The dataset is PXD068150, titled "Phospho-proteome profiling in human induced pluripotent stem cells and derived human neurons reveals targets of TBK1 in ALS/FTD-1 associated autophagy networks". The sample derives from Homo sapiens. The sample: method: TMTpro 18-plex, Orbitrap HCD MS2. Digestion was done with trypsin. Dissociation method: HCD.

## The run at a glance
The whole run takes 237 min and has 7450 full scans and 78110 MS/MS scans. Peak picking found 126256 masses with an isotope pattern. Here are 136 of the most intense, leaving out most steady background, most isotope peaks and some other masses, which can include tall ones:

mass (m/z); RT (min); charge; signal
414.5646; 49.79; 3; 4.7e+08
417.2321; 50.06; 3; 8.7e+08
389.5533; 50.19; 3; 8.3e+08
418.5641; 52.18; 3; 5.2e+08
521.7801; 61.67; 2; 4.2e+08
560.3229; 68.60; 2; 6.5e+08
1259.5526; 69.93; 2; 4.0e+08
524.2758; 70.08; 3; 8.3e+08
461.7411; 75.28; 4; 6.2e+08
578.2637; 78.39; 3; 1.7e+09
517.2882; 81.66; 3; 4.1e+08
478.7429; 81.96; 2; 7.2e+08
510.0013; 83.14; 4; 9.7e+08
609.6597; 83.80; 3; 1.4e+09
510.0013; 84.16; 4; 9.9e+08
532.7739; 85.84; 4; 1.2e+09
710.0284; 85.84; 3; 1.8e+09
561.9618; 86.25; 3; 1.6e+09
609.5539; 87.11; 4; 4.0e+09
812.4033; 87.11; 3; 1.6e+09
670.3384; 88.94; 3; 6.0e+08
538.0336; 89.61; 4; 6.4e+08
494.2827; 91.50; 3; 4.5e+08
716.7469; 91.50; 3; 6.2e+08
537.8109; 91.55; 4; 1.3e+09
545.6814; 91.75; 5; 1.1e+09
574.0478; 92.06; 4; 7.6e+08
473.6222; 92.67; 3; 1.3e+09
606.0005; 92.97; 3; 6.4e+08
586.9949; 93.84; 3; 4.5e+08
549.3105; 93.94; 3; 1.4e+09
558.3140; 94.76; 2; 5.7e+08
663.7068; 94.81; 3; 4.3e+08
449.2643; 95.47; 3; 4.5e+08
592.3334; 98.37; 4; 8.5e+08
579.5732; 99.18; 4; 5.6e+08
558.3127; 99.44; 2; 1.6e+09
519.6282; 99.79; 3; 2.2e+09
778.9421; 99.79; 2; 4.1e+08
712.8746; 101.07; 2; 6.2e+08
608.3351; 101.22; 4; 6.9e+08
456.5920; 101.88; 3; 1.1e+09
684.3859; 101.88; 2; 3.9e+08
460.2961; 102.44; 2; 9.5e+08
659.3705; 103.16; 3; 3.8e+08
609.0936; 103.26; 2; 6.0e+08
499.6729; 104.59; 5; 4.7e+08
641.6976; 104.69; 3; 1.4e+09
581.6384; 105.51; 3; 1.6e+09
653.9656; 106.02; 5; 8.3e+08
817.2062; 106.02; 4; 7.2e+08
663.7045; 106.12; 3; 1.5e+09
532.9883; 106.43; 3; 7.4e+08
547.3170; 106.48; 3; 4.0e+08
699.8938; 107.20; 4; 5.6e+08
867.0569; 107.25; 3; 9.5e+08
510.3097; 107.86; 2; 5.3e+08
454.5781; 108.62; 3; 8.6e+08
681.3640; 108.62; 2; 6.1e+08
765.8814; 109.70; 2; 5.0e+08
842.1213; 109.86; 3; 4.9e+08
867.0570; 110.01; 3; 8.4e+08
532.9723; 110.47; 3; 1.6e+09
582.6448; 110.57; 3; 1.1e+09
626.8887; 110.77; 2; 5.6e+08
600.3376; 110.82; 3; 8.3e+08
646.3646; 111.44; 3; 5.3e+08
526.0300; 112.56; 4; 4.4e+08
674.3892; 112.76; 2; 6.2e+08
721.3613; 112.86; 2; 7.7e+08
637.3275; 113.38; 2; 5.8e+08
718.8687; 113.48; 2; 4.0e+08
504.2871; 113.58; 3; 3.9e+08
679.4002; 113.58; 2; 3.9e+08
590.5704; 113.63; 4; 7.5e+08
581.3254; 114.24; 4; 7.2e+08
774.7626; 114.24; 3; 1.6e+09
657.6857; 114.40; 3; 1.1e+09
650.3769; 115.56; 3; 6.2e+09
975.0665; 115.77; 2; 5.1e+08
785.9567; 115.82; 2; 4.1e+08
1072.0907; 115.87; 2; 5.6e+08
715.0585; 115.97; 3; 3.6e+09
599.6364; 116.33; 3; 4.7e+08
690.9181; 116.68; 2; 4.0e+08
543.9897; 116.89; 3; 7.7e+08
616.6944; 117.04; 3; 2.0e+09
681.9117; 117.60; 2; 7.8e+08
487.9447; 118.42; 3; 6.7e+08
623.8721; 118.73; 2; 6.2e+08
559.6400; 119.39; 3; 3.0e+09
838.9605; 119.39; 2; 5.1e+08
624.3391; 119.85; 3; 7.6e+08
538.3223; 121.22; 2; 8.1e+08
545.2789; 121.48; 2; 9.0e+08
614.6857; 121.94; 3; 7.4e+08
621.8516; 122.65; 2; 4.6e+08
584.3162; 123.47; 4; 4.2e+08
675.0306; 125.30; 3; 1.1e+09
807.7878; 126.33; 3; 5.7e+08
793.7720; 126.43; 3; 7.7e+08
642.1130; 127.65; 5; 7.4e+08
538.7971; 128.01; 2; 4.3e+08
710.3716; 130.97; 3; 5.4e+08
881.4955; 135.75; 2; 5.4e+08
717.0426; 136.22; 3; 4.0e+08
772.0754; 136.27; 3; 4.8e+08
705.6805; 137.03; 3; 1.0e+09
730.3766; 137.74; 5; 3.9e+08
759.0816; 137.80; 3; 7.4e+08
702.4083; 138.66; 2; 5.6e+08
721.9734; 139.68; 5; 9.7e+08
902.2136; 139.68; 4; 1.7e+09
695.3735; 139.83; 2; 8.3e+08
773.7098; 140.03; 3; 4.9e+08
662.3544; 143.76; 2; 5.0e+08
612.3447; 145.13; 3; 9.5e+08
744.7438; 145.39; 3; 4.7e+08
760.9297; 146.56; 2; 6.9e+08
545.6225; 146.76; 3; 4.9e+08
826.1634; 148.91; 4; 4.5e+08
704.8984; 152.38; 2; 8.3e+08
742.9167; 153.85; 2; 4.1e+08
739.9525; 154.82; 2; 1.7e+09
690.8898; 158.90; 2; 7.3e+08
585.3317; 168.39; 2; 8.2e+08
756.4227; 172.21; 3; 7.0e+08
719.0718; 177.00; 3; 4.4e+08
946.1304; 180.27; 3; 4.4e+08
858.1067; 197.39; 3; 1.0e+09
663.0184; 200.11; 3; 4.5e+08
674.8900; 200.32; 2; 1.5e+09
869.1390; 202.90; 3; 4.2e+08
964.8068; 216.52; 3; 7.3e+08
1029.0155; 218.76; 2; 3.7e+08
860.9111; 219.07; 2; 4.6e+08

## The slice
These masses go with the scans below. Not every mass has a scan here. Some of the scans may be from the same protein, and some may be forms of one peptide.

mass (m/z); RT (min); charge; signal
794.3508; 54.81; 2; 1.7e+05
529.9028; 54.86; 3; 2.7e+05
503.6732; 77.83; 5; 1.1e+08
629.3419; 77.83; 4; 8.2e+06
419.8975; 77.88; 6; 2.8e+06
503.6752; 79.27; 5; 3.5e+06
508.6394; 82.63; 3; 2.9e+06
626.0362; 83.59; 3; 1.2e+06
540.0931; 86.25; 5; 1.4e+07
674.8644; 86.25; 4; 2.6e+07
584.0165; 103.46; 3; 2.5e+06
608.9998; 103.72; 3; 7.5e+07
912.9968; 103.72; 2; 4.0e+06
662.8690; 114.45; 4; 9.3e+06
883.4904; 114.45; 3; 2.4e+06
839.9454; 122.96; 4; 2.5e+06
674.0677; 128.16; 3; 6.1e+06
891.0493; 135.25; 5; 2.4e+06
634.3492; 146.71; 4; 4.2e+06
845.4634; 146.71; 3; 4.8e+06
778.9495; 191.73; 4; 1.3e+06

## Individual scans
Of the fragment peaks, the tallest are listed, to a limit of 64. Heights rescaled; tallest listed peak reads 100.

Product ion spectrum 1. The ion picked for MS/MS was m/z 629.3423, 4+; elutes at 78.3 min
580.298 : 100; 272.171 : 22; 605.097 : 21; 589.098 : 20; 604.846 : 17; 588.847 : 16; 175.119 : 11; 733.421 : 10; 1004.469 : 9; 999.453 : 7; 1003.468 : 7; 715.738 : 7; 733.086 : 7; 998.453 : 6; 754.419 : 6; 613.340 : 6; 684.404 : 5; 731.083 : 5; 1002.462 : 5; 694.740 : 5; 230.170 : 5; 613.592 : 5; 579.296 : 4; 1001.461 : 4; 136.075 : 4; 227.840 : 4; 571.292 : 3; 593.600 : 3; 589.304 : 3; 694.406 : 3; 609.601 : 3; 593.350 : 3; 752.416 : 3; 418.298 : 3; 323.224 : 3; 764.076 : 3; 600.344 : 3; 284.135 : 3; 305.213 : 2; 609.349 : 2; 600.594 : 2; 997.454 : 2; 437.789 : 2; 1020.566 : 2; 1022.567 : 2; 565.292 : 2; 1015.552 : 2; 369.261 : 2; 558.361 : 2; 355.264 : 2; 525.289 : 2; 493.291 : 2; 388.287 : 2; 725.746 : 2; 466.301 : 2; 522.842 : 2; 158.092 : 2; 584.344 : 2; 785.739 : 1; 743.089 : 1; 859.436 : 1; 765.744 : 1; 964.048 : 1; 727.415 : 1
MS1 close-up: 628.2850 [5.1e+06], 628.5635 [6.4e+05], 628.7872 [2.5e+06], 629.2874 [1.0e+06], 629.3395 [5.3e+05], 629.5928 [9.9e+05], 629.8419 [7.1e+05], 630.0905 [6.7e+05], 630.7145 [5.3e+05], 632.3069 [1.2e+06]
Best match: (tmtpro)-K(tmtpro)HGLAHDEM(ox)K(tmtpro)S(ph)PR
How sure: 99%
Peak assignments:
| m/z | ion |
|---|---|
| 158.09 | y1-17 |
| 175.12 | y1 |
| 272.17 | y2 |
| 305.21 | cleaved tag |
| 369.26 | b1^2 |
| 437.79 | b2^2 |
| 466.30 | b3^2 |
| 522.84 | b4^2 |
| 525.29 | y6-98^2 |
| 558.36 | b5^2 |
| 604.85 | p-98^4 |
| 605.10 | p-98^4 iso1 |
| 613.34 | p-64^4 |
| 613.59 | p-64^4 iso1 |
| 684.40 | b7^2 |

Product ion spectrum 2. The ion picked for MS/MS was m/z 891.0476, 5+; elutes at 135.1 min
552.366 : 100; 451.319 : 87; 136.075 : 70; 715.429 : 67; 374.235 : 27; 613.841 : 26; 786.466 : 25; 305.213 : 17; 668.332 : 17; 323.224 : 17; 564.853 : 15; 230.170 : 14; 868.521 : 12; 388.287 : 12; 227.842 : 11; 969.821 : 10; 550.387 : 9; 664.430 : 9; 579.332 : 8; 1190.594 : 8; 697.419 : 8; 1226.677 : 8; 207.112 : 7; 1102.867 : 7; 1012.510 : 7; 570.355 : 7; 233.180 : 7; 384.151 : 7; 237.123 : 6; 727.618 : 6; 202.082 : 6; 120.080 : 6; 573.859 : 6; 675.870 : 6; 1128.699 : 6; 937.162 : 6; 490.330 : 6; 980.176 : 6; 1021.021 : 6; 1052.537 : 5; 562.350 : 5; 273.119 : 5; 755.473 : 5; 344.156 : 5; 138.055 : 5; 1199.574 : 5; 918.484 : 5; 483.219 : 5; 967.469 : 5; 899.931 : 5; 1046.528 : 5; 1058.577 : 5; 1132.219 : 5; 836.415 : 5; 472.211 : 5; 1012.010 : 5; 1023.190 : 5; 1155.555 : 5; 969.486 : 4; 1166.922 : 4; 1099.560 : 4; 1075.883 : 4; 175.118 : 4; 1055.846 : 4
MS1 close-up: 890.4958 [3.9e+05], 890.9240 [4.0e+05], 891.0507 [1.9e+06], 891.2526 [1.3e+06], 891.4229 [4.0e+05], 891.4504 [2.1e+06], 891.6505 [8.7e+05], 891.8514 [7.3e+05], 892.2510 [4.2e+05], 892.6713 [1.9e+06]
Best match: (tmtpro)-S(ph)PVGK(tmtpro)S(ph)PPSTGSTYGSSQK(tmtpro)EESAASGGAAYTK(tmtpro)
How sure: 75%
Peak assignments:
| m/z | ion |
|---|---|
| 136.08 | Y immonium |
| 202.08 | SGG internal |
| 273.12 | ASGG internal |
| 305.21 | cleaved tag |
| 451.32 | y1 |
| 472.21 | b1 |
| 490.33 | GK(tmtpro) internal |
| 552.37 | y2 |
| 562.35 | K(tmtpro)E internal |
| 570.36 | b3-98 |
| 579.33 | b5^2 |
| 613.84 | b6-98^2 |
| 668.33 | b3 |
| 697.42 | y3-18 |
| 715.43 | y3 |
| 786.47 | y4 |
| 967.47 | b13-18^2 |
| 969.49 | b19^3 |
| 969.82 | b19^3 iso1 |
| 1058.58 | y8 |
| 1226.68 | b6-98 |

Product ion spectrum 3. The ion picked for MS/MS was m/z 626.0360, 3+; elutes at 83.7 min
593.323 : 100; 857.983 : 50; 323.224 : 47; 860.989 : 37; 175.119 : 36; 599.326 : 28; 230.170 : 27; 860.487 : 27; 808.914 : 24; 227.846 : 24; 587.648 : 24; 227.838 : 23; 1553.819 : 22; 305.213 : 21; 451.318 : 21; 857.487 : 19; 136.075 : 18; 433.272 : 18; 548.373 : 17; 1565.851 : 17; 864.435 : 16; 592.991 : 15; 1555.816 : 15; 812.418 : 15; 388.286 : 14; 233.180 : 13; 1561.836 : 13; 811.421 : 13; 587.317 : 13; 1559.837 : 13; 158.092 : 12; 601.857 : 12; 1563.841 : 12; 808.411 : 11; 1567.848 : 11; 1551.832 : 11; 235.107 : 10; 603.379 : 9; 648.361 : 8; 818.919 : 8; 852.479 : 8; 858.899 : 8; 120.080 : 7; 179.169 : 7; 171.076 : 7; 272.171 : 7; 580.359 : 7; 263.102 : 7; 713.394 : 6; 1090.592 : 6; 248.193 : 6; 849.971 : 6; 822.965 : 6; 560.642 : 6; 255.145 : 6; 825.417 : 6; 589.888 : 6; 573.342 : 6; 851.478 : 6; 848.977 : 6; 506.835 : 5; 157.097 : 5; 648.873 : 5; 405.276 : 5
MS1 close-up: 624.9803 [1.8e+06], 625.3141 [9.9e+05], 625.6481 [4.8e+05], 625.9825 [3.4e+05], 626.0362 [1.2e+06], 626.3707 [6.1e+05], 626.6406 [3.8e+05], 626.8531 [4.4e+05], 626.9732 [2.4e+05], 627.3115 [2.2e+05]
Best match: (tmtpro)-QTNTDK(tmtpro)EK(tmtpro)
How sure: 90%
Peak assignments:
| m/z | ion |
|---|---|
| 305.21 | cleaved tag |
| 405.28 | a1 |
| 433.27 | b1 |
| 451.32 | y1 |
| 506.84 | y3^2 |
| 580.36 | y2 |
| 648.36 | b3 |
| 648.87 | b6^2 |
| 713.39 | b7^2 |
| 864.44 | b5 |

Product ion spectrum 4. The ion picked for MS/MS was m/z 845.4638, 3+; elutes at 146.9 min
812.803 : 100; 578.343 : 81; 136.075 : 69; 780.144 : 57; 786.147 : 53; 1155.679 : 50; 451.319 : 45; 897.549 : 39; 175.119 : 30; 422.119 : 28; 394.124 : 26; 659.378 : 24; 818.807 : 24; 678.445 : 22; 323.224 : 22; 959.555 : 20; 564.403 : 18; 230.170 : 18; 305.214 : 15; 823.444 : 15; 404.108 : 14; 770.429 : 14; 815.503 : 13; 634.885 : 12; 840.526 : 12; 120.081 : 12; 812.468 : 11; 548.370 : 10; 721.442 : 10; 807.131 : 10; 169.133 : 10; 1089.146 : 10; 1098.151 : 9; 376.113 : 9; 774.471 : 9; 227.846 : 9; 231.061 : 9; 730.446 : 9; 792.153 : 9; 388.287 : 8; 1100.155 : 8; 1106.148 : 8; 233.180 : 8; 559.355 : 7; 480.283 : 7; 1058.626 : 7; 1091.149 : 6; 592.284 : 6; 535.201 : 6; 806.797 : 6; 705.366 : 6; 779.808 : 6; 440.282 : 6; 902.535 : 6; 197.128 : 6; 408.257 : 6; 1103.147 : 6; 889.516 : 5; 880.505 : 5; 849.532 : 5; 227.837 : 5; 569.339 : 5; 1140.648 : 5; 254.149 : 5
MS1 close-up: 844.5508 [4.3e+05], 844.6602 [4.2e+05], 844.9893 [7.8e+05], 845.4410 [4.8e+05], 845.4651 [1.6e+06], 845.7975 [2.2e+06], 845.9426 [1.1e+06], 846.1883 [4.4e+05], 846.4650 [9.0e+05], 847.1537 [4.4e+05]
Best match: (tmtpro)-ERS(ph)PALK(tmtpro)S(ph)PLQSVVVR
How sure: 90%
Peak assignments:
| m/z | ion |
|---|---|
| 175.12 | y1 |
| 305.21 | cleaved tag |
| 440.28 | y8-18^2 |
| 559.36 | y5 |
| 659.38 | b3-98 |
| 770.43 | b8-98^2 |
| 812.80 | p-98^3 |
| 840.53 | y13-98^2 |
| 880.51 | y13-18^2 |
| 889.52 | y13^2 |
| 897.55 | y8 |

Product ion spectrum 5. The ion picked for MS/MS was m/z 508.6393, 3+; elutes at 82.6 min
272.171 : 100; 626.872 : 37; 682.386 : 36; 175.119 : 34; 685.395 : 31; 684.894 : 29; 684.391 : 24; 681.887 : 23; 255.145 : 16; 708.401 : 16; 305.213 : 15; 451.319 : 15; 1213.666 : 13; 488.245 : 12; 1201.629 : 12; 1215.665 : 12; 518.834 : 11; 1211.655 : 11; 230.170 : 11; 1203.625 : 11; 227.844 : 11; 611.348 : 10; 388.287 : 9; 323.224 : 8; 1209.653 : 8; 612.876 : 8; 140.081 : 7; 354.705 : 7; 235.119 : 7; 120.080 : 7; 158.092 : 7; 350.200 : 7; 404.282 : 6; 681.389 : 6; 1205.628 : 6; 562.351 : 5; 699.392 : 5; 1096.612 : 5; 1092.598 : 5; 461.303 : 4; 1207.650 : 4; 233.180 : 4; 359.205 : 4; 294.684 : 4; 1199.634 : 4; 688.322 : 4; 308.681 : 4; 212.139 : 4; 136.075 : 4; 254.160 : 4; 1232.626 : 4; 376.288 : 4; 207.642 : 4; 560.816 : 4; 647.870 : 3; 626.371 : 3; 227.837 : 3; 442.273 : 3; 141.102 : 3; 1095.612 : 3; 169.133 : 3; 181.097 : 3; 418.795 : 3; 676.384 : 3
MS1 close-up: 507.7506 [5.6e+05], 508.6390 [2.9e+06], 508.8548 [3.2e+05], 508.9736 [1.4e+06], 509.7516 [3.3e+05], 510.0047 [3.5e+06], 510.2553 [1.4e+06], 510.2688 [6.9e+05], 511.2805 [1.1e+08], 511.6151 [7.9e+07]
Best match: (tmtpro)-VK(tmtpro)AESEPR
How sure: 99%
Peak assignments:
| m/z | ion |
|---|---|
| 158.09 | y1-17 |
| 175.12 | y1 |
| 254.16 | y2-18 |
| 255.15 | y2-17 |
| 272.17 | y2 |
| 305.21 | cleaved tag |
| 376.29 | a1 |
| 404.28 | b1 |
| 418.80 | b2^2 |
| 488.25 | y4 |
| 518.83 | b4^2 |
| 560.82 | y7^2 |
| 562.35 | b5^2 |
| 626.87 | b6^2 |
| 688.32 | y6 |

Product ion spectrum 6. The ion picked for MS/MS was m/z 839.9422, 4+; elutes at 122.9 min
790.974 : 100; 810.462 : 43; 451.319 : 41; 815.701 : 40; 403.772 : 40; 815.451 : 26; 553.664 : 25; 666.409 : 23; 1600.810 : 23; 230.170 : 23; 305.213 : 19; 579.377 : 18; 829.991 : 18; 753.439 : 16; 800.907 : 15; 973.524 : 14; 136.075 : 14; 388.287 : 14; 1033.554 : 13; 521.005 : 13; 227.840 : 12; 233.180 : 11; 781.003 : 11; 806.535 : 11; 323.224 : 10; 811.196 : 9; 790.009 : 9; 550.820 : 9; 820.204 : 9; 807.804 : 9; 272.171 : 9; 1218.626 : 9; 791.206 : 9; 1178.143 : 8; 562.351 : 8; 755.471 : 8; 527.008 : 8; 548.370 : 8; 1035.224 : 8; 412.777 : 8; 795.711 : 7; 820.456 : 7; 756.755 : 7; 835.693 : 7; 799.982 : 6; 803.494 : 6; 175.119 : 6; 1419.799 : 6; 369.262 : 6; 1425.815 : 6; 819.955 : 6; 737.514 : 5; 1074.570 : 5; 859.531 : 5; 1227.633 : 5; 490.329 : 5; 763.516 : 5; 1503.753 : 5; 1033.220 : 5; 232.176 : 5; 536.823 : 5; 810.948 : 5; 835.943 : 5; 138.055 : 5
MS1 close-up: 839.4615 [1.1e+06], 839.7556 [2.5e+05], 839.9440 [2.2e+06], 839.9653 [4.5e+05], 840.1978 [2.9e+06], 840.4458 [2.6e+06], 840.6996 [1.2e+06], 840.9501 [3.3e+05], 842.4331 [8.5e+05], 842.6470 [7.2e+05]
Best match: (tmtpro)-K(tmtpro)S(ph)PVGK(tmtpro)S(ph)PPSTGSTYGSSQK(tmtpro)
How sure: 90%
Peak assignments:
| m/z | ion |
|---|---|
| 136.08 | Y immonium |
| 305.21 | cleaved tag |
| 369.26 | b1^2 |
| 403.77 | b2-98^2 |
| 451.32 | y1 |
| 490.33 | GK(tmtpro) internal |
| 550.82 | b4^2 |
| 562.35 | y2-17 |
| 579.38 | y2 |
| 666.41 | y3 |
| 737.51 | b1 |
| 753.44 | y4 |
| 800.91 | y13^2 |
| 806.54 | b2-98 |
| 810.46 | y5 |
| 815.45 | p-98^4 |
| 815.70 | p-98^4 iso1 |
| 829.99 | b7-98^2 |
| 835.69 | p-17^4 |
| 835.94 | p-17^4 iso1 |
| 973.52 | y6 |
| 1074.57 | y7 |
| 1178.14 | y18-98^2 |
| 1218.63 | y9 |
| 1503.75 | y12 |
| 1600.81 | y13 |

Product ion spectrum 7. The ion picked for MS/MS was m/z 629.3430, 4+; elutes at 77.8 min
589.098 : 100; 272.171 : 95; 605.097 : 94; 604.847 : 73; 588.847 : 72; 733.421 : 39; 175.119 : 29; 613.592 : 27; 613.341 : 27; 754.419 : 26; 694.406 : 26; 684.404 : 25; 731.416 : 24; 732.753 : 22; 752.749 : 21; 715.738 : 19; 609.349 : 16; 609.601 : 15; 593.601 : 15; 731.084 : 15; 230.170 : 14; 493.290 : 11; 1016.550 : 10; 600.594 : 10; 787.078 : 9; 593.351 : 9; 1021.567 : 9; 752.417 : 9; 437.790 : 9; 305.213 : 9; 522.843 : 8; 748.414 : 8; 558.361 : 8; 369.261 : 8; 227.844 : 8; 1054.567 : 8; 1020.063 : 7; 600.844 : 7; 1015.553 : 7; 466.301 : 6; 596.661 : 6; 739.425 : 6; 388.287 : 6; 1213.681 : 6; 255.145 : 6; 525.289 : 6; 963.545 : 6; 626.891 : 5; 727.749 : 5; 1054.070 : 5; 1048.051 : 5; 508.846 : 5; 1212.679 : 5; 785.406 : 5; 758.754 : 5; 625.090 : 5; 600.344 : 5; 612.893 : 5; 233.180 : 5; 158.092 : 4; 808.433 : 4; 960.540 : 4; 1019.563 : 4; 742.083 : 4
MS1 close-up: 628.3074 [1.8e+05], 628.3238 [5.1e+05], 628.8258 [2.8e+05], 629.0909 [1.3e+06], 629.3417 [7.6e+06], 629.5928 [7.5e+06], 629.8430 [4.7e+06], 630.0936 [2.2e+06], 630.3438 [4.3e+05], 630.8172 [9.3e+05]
The same precursor as scan 1. Recurring here: scan 1's b1^2, b2^2, b3^2, b4^2, b5^2, b7^2, y1 and y2.
Best match: (tmtpro)-K(tmtpro)HGLAHDEM(ox)K(tmtpro)S(ph)PR
How sure: 99%
Peak assignments:
| m/z | ion |
|---|---|
| 158.09 | y1-17 |
| 175.12 | y1 |
| 255.15 | y2-17 |
| 272.17 | y2 |
| 305.21 | cleaved tag |
| 369.26 | b1^2 |
| 437.79 | b2^2 |
| 466.30 | b3^2 |
| 522.84 | b4^2 |
| 525.29 | y6-98^2 |
| 558.36 | b5^2 |
| 604.85 | p-98^4 |
| 605.10 | p-98^4 iso1 |
| 613.34 | p-64^4 |
| 613.59 | p-64^4 iso1 |
| 625.09 | p-17^4 |
| 626.89 | b6^2 |
| 684.40 | b7^2 |

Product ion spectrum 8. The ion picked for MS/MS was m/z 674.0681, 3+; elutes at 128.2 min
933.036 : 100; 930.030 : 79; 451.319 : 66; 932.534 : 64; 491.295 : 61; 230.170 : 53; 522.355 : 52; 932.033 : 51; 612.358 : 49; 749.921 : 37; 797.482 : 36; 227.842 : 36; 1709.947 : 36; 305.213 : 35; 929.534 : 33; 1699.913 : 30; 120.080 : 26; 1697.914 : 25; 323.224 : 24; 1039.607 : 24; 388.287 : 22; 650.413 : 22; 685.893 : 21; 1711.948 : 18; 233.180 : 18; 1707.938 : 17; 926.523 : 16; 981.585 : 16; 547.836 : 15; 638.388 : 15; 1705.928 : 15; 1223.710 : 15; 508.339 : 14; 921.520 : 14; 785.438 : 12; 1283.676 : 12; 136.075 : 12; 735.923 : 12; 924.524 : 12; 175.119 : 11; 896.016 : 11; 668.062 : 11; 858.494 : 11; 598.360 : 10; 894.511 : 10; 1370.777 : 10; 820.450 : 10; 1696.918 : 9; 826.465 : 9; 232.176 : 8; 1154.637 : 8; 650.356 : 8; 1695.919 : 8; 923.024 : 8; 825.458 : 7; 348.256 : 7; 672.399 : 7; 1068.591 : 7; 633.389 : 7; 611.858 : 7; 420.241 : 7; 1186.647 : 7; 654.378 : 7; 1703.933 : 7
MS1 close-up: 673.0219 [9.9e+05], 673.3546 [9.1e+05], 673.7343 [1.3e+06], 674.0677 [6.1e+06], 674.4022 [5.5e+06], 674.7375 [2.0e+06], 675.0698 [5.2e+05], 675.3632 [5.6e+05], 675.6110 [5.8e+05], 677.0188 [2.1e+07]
Best match: (tmtpro)-K(tmtpro)EDLEFQAK(tmtpro)
How sure: 99%
Peak assignments:
| m/z | ion |
|---|---|
| 120.08 | F immonium |
| 305.21 | cleaved tag |
| 451.32 | y1 |
| 491.30 | b3^2 |
| 522.36 | y2 |
| 547.84 | b4^2 |
| 612.36 | b5^2 |
| 633.39 | y3-17 |
| 650.41 | y3 |
| 668.06 | p-18^3 |
| 685.89 | b6^2 |
| 749.92 | b7^2 |
| 785.44 | b8^2 |
| 797.48 | y4 |
| 926.52 | y5 |
| 981.59 | b3 |
| 1039.61 | y6 |
| 1154.64 | y7 |
| 1223.71 | b5 |
| 1283.68 | y8 |
| 1370.78 | b6 |

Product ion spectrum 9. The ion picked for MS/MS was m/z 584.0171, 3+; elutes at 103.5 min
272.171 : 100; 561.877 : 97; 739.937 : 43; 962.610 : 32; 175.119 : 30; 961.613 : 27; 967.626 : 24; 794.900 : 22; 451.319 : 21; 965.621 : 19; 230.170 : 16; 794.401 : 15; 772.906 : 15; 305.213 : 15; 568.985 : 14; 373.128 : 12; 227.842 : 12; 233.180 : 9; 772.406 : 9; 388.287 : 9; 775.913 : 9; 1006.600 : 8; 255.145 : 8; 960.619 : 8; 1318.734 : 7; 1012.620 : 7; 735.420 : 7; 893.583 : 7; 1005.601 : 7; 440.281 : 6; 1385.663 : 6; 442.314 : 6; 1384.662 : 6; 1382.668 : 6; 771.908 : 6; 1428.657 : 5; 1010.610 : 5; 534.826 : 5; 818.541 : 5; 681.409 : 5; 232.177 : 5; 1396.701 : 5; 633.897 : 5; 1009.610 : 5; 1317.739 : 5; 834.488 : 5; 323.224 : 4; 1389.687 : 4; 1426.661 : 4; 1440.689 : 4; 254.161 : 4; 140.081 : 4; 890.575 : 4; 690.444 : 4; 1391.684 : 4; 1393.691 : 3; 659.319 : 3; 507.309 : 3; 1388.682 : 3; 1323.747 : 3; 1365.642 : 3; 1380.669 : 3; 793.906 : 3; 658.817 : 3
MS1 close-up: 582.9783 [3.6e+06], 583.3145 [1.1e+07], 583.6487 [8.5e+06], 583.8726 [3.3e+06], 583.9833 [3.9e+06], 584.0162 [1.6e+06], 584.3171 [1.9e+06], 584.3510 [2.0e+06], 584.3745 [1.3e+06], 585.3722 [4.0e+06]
Best match: (tmtpro)-TTVEVK(tmtpro)PDPR
How sure: 99%
Peak assignments:
| m/z | ion |
|---|---|
| 175.12 | y1 |
| 254.16 | y2-18 |
| 255.15 | y2-17 |
| 272.17 | y2 |
| 305.21 | cleaved tag |
| 507.31 | b2 |
| 633.90 | b6^2 |
| 735.42 | b4 |
| 739.94 | b8^2 |
| 834.49 | b5 |

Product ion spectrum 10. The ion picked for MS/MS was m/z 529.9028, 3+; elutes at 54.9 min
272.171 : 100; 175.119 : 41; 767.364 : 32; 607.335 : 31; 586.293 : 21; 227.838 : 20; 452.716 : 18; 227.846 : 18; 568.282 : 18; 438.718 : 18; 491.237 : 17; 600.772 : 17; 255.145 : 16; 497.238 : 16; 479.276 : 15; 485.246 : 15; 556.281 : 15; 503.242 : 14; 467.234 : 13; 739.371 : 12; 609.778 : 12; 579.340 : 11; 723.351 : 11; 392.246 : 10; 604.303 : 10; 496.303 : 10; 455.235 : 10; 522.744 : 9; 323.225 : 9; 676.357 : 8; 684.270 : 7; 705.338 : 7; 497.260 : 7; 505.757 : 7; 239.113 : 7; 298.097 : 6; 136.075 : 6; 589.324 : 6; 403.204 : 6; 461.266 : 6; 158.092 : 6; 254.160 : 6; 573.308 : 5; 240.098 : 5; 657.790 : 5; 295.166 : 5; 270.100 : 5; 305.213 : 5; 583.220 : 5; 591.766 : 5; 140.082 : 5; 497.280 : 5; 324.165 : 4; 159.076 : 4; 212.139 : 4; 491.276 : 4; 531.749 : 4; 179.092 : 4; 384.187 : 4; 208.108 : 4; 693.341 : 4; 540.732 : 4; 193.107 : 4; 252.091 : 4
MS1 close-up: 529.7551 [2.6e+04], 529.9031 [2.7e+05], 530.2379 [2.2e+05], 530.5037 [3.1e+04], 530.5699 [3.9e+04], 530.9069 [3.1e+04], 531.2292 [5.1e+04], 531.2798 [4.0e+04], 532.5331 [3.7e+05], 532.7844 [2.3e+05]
Best match: (tmtpro)-SSQC(cam)HTGSS(ph)PR
How sure: 95%
Peak assignments:
| m/z | ion |
|---|---|
| 158.09 | y1-17 |
| 159.08 | TG internal |
| 175.12 | y1 |
| 239.11 | HT internal |
| 254.16 | y2-18 |
| 255.15 | y2-17 |
| 270.10 | C(cam)H-28 internal |
| 272.17 | y2 |
| 298.10 | C(cam)H internal |
| 305.21 | cleaved tag |
| 392.25 | b1 |
| 452.72 | b5^2 |
| 461.27 | b2-18 |
| 479.28 | b2 |
| 485.25 | y5-98 |
| 497.24 | p-98^3 |
| 503.24 | b6^2 |
| 522.74 | b7-18^2 |
| 531.75 | b7^2 |
| 579.34 | a3 |
| 583.22 | y5 |
| 586.29 | y6-98 |
| 589.32 | b3-18 |
| 607.34 | b3 |
| 609.78 | b9-98^2 |
| 684.27 | y6 |
| 723.35 | y7-98 |
| 739.37 | a4 |
| 767.36 | b4 |

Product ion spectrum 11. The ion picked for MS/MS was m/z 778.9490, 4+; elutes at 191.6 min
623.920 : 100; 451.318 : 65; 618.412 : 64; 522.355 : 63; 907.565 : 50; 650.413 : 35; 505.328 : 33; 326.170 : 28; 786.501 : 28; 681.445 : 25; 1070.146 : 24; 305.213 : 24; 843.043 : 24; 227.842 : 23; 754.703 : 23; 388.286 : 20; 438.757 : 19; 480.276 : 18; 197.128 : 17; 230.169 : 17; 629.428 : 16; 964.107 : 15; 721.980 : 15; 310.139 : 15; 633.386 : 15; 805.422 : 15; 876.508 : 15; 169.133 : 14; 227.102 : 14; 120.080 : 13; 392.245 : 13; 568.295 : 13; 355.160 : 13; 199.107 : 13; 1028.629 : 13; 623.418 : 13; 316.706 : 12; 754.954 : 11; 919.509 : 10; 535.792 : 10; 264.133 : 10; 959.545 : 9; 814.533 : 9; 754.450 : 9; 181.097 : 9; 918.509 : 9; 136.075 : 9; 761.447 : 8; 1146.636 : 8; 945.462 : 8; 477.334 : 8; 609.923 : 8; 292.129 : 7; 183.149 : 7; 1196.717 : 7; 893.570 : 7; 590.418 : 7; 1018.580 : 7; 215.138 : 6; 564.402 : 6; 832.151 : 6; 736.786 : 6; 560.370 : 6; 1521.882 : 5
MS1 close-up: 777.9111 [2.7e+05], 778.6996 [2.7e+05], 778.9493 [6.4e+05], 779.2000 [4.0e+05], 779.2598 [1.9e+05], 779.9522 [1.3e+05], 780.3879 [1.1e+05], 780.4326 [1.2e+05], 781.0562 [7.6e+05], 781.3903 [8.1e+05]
Best match: (tmtpro)-SLLPVK(tmtpro)PVEIEIET(ph)PEQAK(tmtpro)
How sure: 99%
Peak assignments:
| m/z | ion |
|---|---|
| 169.13 | PV-28 internal |
| 197.13 | PV internal |
| 199.11 | PE-28 internal |
| 227.10 | PE internal |
| 305.21 | cleaved tag |
| 326.17 | PVE internal |
| 355.16 | PEQ internal |
| 392.25 | b1 |
| 438.76 | y5^2 |
| 451.32 | y1 |
| 477.33 | a2 |
| 480.28 | y6-98^2 |
| 505.33 | b2 |
| 522.36 | y2 |
| 568.30 | PVEIE internal |
| 590.42 | a3 |
| 618.41 | b3 |
| 623.92 | b6^2 |
| 629.43 | PVK(tmtpro) internal |
| 633.39 | y3-17 |
| 650.41 | y3 |
| 721.98 | b8^2 |
| 754.45 | p-98^4 |
| 754.70 | p-98^4 iso1 |
| 754.95 | p-98^4 iso2 |
| 761.45 | y4-18 |
| 786.50 | b9^2 |
| 814.53 | b5 |
| 843.04 | b10^2 |
| 876.51 | y5 |
| 907.57 | b11^2 |
| 959.55 | y6-98 |
| 964.11 | b12^2 |
| 1028.63 | b13^2 |
| 1070.15 | b14-98^2 |

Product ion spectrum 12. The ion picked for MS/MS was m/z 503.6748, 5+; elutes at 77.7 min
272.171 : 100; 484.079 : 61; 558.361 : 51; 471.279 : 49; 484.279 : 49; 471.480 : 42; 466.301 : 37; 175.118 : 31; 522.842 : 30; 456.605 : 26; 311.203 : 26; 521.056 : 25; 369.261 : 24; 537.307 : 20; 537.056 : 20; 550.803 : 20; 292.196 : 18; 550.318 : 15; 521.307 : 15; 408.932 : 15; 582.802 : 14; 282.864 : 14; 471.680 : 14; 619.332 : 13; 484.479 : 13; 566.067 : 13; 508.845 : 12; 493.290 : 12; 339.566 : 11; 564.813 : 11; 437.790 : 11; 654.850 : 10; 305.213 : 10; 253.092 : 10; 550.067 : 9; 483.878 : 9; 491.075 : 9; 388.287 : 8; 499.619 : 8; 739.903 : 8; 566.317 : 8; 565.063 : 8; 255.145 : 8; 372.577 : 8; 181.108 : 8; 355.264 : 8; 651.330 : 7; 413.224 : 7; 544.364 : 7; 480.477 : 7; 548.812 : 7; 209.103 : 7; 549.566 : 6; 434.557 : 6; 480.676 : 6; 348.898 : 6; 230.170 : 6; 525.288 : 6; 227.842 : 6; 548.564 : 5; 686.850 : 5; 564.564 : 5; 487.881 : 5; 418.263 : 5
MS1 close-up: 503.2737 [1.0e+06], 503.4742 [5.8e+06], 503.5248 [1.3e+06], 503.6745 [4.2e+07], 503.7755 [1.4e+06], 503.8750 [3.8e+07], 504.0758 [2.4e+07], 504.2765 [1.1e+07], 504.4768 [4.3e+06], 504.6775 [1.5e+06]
Same neutral mass as scan 1, in a different charge state. Shared peaks include that scan's b1^2, b2^2, b3^2, b4^2, b5^2, y1 and y2.
Best match: (tmtpro)-K(tmtpro)HGLAHDEM(ox)K(tmtpro)S(ph)PR
How sure: 99%
Peak assignments:
| m/z | ion |
|---|---|
| 175.12 | y1 |
| 181.11 | AH-28 internal |
| 209.10 | AH internal |
| 253.09 | HD internal |
| 255.15 | y2-17 |
| 272.17 | y2 |
| 292.20 | b2^3 |
| 305.21 | cleaved tag |
| 311.20 | b3^3 |
| 348.90 | b4^3 |
| 369.26 | b1^2 |
| 372.58 | b5^3 |
| 418.26 | b6^3 |
| 437.79 | b2^2 |
| 456.61 | b7^3 |
| 466.30 | b3^2 |
| 484.08 | p-98^5 |
| 484.28 | p-98^5 iso1 |
| 484.48 | p-98^5 iso2 |
| 499.62 | b8^3 |
| 522.84 | b4^2 |
| 525.29 | y6-98^2 |
| 558.36 | b5^2 |
| 582.80 | y7-98^2 |
| 651.33 | y8-98^2 |
| 686.85 | y9-98^2 |

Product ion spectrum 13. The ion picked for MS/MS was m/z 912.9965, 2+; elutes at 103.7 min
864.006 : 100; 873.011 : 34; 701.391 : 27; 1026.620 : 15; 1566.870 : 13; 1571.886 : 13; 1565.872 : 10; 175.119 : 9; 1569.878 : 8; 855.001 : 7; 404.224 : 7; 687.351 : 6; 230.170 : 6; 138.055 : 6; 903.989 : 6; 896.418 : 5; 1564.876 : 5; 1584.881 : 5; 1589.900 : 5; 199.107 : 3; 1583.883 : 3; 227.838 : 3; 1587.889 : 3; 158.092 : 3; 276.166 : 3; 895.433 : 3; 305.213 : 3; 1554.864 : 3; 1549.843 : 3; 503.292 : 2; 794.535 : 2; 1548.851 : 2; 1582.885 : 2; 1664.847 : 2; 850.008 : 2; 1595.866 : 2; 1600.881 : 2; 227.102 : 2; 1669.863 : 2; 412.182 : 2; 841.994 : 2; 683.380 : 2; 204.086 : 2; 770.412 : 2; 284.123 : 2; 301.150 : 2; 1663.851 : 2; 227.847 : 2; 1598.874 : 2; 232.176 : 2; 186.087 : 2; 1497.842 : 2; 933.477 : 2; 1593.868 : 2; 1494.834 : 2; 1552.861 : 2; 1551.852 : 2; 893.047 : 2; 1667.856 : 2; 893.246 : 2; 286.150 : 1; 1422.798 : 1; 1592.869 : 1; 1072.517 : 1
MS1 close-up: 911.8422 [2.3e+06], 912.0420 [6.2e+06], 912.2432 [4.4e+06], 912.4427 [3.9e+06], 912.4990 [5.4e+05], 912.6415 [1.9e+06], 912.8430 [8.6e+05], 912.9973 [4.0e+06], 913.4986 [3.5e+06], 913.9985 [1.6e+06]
Best match: (tmtpro)-GK(tmtpro)YS(ph)PTVQTR
How sure: 98%
Peak assignments:
| m/z | ion |
|---|---|
| 158.09 | y1-17 |
| 175.12 | y1 |
| 199.11 | PT internal |
| 276.17 | y2 |
| 305.21 | cleaved tag |
| 404.22 | y3 |
| 503.29 | y4 |
| 683.38 | y6-18 |
| 701.39 | y6 |
| 770.41 | y7-98 |
| 794.54 | b2 |
| 864.01 | p-98^2 |
| 903.99 | p-18^2 |
| 933.48 | y8-98 |
| 1026.62 | b4-98 |

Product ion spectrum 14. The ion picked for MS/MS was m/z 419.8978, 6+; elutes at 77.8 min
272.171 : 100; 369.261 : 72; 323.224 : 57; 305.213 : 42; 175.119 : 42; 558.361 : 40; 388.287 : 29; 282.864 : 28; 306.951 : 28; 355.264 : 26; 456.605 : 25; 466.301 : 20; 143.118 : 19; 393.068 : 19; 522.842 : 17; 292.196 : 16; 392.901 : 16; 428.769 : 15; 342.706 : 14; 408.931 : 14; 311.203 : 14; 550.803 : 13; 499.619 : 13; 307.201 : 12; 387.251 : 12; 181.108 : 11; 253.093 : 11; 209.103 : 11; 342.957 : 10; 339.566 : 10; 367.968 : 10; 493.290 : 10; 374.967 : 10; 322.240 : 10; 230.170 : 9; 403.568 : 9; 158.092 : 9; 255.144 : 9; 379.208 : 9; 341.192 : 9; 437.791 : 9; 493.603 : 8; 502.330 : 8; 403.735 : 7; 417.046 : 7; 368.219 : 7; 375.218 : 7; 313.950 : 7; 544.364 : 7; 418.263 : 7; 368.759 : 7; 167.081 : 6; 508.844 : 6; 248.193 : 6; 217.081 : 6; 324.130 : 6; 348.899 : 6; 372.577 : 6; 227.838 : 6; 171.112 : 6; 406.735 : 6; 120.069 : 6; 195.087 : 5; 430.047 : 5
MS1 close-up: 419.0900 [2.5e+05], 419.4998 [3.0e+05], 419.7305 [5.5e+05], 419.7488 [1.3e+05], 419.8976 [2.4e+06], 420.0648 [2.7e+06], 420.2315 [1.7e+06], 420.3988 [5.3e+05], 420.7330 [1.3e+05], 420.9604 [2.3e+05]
Same neutral mass as scan 7, at another charge and at about the same time. Shared peaks include scan 7's b1^2, b2^2, b3^2, b4^2, b5^2, y1 and y2.
Best match: (tmtpro)-K(tmtpro)HGLAHDEM(ox)K(tmtpro)S(ph)PR
How sure: 99%
Peak assignments:
| m/z | ion |
|---|---|
| 143.12 | GL-28 internal |
| 158.09 | y1-17 |
| 171.11 | GL internal |
| 175.12 | y1 |
| 181.11 | AH-28 internal |
| 195.09 | HG internal |
| 209.10 | AH internal |
| 253.09 | HD internal |
| 255.14 | y2-17 |
| 272.17 | y2 |
| 292.20 | b2^3 |
| 305.21 | cleaved tag |
| 311.20 | b3^3 |
| 324.13 | AHD internal |
| 341.19 | y3-98 |
| 348.90 | b4^3 |
| 369.26 | b1^2 |
| 372.58 | b5^3 |
| 379.21 | HGLA internal |
| 387.25 | y4-98^2 |
| 403.57 | p-98^6 |
| 403.74 | p-98^6 iso1 |
| 418.26 | b6^3 |
| 437.79 | b2^2 |
| 456.61 | b7^3 |
| 466.30 | b3^2 |
| 499.62 | b8^3 |
| 522.84 | b4^2 |
| 558.36 | b5^2 |

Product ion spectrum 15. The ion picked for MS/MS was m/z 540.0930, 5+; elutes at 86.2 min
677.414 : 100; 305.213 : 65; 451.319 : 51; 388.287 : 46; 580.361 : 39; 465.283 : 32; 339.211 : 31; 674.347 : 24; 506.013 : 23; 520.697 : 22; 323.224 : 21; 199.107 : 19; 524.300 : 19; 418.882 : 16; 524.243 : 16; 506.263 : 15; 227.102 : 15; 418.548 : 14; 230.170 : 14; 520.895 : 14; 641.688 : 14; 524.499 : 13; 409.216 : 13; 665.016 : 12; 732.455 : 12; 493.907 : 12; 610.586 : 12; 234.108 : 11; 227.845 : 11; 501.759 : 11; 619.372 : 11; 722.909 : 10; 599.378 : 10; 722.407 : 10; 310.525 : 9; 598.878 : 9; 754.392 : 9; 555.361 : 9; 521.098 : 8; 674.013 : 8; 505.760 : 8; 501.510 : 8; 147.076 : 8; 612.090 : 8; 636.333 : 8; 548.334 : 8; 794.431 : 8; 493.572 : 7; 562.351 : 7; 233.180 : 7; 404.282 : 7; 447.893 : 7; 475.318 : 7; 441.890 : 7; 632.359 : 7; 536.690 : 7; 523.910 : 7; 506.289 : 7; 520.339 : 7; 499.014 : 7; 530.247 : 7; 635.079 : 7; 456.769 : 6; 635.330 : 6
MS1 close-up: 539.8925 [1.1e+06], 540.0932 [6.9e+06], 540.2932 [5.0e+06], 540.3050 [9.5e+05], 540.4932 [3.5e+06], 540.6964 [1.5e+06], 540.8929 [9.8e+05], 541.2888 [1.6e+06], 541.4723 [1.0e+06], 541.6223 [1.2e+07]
Best match: (tmtpro)-VSGRRS(ph)PESC(cam)SK(tmtpro)PEK(tmtpro)
How sure: 90%
Other candidates: (tmtpro)-VS(ph)GRRSPESC(cam)SK(tmtpro)PEK(tmtpro) (confidence 5%)
Peak assignments for the leading candidate:
| m/z | ion |
|---|---|
| 305.21 | cleaved tag |
| 339.21 | y3^2 |
| 404.28 | b1 |
| 418.55 | b8^3 |
| 418.88 | b8^3 iso1 |
| 451.32 | y1 |
| 465.28 | b6-98^2 |
| 505.76 | b6-17^2 |
| 520.34 | a3 |
| 536.69 | p-17^5 |
| 548.33 | b3 |
| 555.36 | y4^2 |
| 562.35 | y2-18 |
| 580.36 | y2 |
| 598.88 | y5^2 |
| 599.38 | y5^2 iso1 |
| 674.01 | b12^3 |
| 677.41 | y3 |
| 722.41 | y7^2 |
| 722.91 | y7^2 iso1 |

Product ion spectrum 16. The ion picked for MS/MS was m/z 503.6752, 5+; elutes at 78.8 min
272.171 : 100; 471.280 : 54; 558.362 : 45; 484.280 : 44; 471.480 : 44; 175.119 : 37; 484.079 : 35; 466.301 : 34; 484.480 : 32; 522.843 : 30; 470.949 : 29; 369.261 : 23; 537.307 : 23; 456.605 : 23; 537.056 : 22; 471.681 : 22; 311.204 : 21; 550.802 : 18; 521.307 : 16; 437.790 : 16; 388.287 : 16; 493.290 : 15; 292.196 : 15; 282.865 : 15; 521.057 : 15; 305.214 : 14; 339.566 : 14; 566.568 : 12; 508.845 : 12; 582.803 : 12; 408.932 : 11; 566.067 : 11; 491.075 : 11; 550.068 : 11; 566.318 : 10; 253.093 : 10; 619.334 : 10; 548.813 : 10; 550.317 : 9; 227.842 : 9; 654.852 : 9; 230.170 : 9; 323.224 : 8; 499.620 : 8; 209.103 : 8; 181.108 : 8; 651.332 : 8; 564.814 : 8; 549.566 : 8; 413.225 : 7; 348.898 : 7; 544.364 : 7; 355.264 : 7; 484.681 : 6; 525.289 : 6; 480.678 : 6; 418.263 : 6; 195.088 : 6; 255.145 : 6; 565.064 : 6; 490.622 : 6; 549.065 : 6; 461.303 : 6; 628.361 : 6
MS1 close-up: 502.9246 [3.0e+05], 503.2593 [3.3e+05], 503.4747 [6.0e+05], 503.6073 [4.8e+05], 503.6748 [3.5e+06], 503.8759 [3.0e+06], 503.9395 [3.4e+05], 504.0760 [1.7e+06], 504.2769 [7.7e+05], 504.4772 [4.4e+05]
The same neutral mass as scan 1, in a different charge state and at about the same time. Shared peaks include scan 1's b1^2, b2^2, b3^2, b4^2, b5^2, y1 and y2.
Best match: (tmtpro)-K(tmtpro)HGLAHDEM(ox)K(tmtpro)S(ph)PR
How sure: 99%
Peak assignments:
| m/z | ion |
|---|---|
| 175.12 | y1 |
| 181.11 | AH-28 internal |
| 195.09 | HG internal |
| 209.10 | AH internal |
| 253.09 | HD internal |
| 255.15 | y2-17 |
| 272.17 | y2 |
| 292.20 | b2^3 |
| 305.21 | cleaved tag |
| 311.20 | b3^3 |
| 348.90 | b4^3 |
| 369.26 | b1^2 |
| 418.26 | b6^3 |
| 437.79 | b2^2 |
| 456.61 | b7^3 |
| 466.30 | b3^2 |
| 484.08 | p-98^5 |
| 484.28 | p-98^5 iso1 |
| 484.48 | p-98^5 iso2 |
| 484.68 | p-98^5 iso3 |
| 499.62 | b8^3 |
| 522.84 | b4^2 |
| 525.29 | y6-98^2 |
| 558.36 | b5^2 |
| 582.80 | y7-98^2 |
| 651.33 | y8-98^2 |

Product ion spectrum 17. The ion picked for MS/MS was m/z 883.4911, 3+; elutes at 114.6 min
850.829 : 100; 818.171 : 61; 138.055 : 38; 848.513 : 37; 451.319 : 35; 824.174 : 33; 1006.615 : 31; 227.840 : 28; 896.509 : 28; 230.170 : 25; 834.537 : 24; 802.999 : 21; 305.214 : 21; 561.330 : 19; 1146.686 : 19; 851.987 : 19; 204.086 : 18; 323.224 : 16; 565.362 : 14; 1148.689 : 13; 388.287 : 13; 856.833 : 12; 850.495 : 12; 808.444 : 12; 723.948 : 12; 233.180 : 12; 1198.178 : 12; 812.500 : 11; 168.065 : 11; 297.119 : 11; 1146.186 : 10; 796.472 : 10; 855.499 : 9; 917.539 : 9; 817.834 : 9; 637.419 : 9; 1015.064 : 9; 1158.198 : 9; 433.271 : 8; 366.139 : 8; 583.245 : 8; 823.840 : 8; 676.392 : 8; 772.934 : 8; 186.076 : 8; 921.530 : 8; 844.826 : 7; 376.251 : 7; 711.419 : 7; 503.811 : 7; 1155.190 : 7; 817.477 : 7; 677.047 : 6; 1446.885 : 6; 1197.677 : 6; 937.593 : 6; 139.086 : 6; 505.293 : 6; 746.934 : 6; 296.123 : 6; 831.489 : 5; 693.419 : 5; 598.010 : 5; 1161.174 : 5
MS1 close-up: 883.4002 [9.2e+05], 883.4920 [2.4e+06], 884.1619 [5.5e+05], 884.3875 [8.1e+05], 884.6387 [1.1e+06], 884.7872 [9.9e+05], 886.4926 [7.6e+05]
Best match: (tmtpro)-AEK(tmtpro)S(ph)PK(tmtpro)S(ph)PNSVK(tmtpro)
How sure: 95%
Peak assignments:
| m/z | ion |
|---|---|
| 305.21 | cleaved tag |
| 376.25 | b1 |
| 451.32 | y1 |
| 503.81 | b4-98^2 |
| 505.29 | b2 |
| 637.42 | y3 |
| 723.95 | y8-98^2 |
| 772.93 | y8^2 |
| 817.48 | b6^2 |
| 831.49 | y5-17 |
| 848.51 | y5 |
| 850.83 | p-98^3 |
| 851.99 | b7-98^2 |
| 917.54 | y6-98 |
| 937.59 | b3 |
| 1006.62 | b4-98 |
| 1446.89 | y8-98 |

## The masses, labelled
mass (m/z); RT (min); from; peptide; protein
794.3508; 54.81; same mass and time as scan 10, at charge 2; (tmtpro)-SSQC(cam)HTGSS(ph)PR; NKRF
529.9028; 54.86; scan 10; (tmtpro)-SSQC(cam)HTGSS(ph)PR; NKRF
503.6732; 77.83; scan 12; (tmtpro)-K(tmtpro)HGLAHDEM(ox)K(tmtpro)S(ph)PR; THRAP3
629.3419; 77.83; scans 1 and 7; (tmtpro)-K(tmtpro)HGLAHDEM(ox)K(tmtpro)S(ph)PR; THRAP3
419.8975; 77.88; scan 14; (tmtpro)-K(tmtpro)HGLAHDEM(ox)K(tmtpro)S(ph)PR; THRAP3
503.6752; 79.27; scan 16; (tmtpro)-K(tmtpro)HGLAHDEM(ox)K(tmtpro)S(ph)PR; THRAP3
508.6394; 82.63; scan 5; (tmtpro)-VK(tmtpro)AESEPR; MLLT1
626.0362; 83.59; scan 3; (tmtpro)-QTNTDK(tmtpro)EK(tmtpro); THRAP3
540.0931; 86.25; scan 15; (tmtpro)-VSGRRS(ph)PESC(cam)SK(tmtpro)PEK(tmtpro) (site uncertain); MLLT1
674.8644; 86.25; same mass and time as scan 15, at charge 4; (tmtpro)-VSGRRS(ph)PESC(cam)SK(tmtpro)PEK(tmtpro) (site uncertain); MLLT1
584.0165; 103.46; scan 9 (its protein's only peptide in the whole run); (tmtpro)-TTVEVK(tmtpro)PDPR; KIAA0319L (rests on one peptide)
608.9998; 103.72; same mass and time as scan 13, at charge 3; (tmtpro)-GK(tmtpro)YS(ph)PTVQTR; PPL
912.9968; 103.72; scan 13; (tmtpro)-GK(tmtpro)YS(ph)PTVQTR; PPL
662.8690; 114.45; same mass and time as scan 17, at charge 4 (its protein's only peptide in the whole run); (tmtpro)-AEK(tmtpro)S(ph)PK(tmtpro)S(ph)PNSVK(tmtpro); TUT4 (rests on one peptide)
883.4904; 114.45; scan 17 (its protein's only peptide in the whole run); (tmtpro)-AEK(tmtpro)S(ph)PK(tmtpro)S(ph)PNSVK(tmtpro); TUT4 (rests on one peptide)
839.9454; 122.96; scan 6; (tmtpro)-K(tmtpro)S(ph)PVGK(tmtpro)S(ph)PPSTGSTYGSSQK(tmtpro); THRAP3
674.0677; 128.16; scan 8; (tmtpro)-K(tmtpro)EDLEFQAK(tmtpro); XPC
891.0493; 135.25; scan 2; (tmtpro)-S(ph)PVGK(tmtpro)S(ph)PPSTGSTYGSSQK(tmtpro)EESAASGGAAYTK(tmtpro) (uncertain); THRAP3, if the peptide is right
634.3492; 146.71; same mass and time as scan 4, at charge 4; (tmtpro)-ERS(ph)PALK(tmtpro)S(ph)PLQSVVVR; THRAP3
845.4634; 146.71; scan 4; (tmtpro)-ERS(ph)PALK(tmtpro)S(ph)PLQSVVVR; THRAP3
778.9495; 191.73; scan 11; (tmtpro)-SLLPVK(tmtpro)PVEIEIET(ph)PEQAK(tmtpro); XPC

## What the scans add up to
- Scans 1, 3, 4, 6, 7, 12, 14 and 16: 4 peptides of Thyroid hormone receptor-associated protein 3 (THRAP3, Q9Y2W1). These scans cover residues 246-261, 314-333, 364-371 and 688-700 of its 955 residues. Scan 2 may belong here too.
- Scans 5 and 15: 2 peptides of Protein ENL (MLLT1, Q03111). These scans cover residues 341-348 and 470-484 of its 559 residues.
- Scans 8 and 11: 2 peptides of DNA repair protein complementing XP-C cells (XPC, Q01831). These scans cover residues 156-174 and 620-628 of its 940 residues.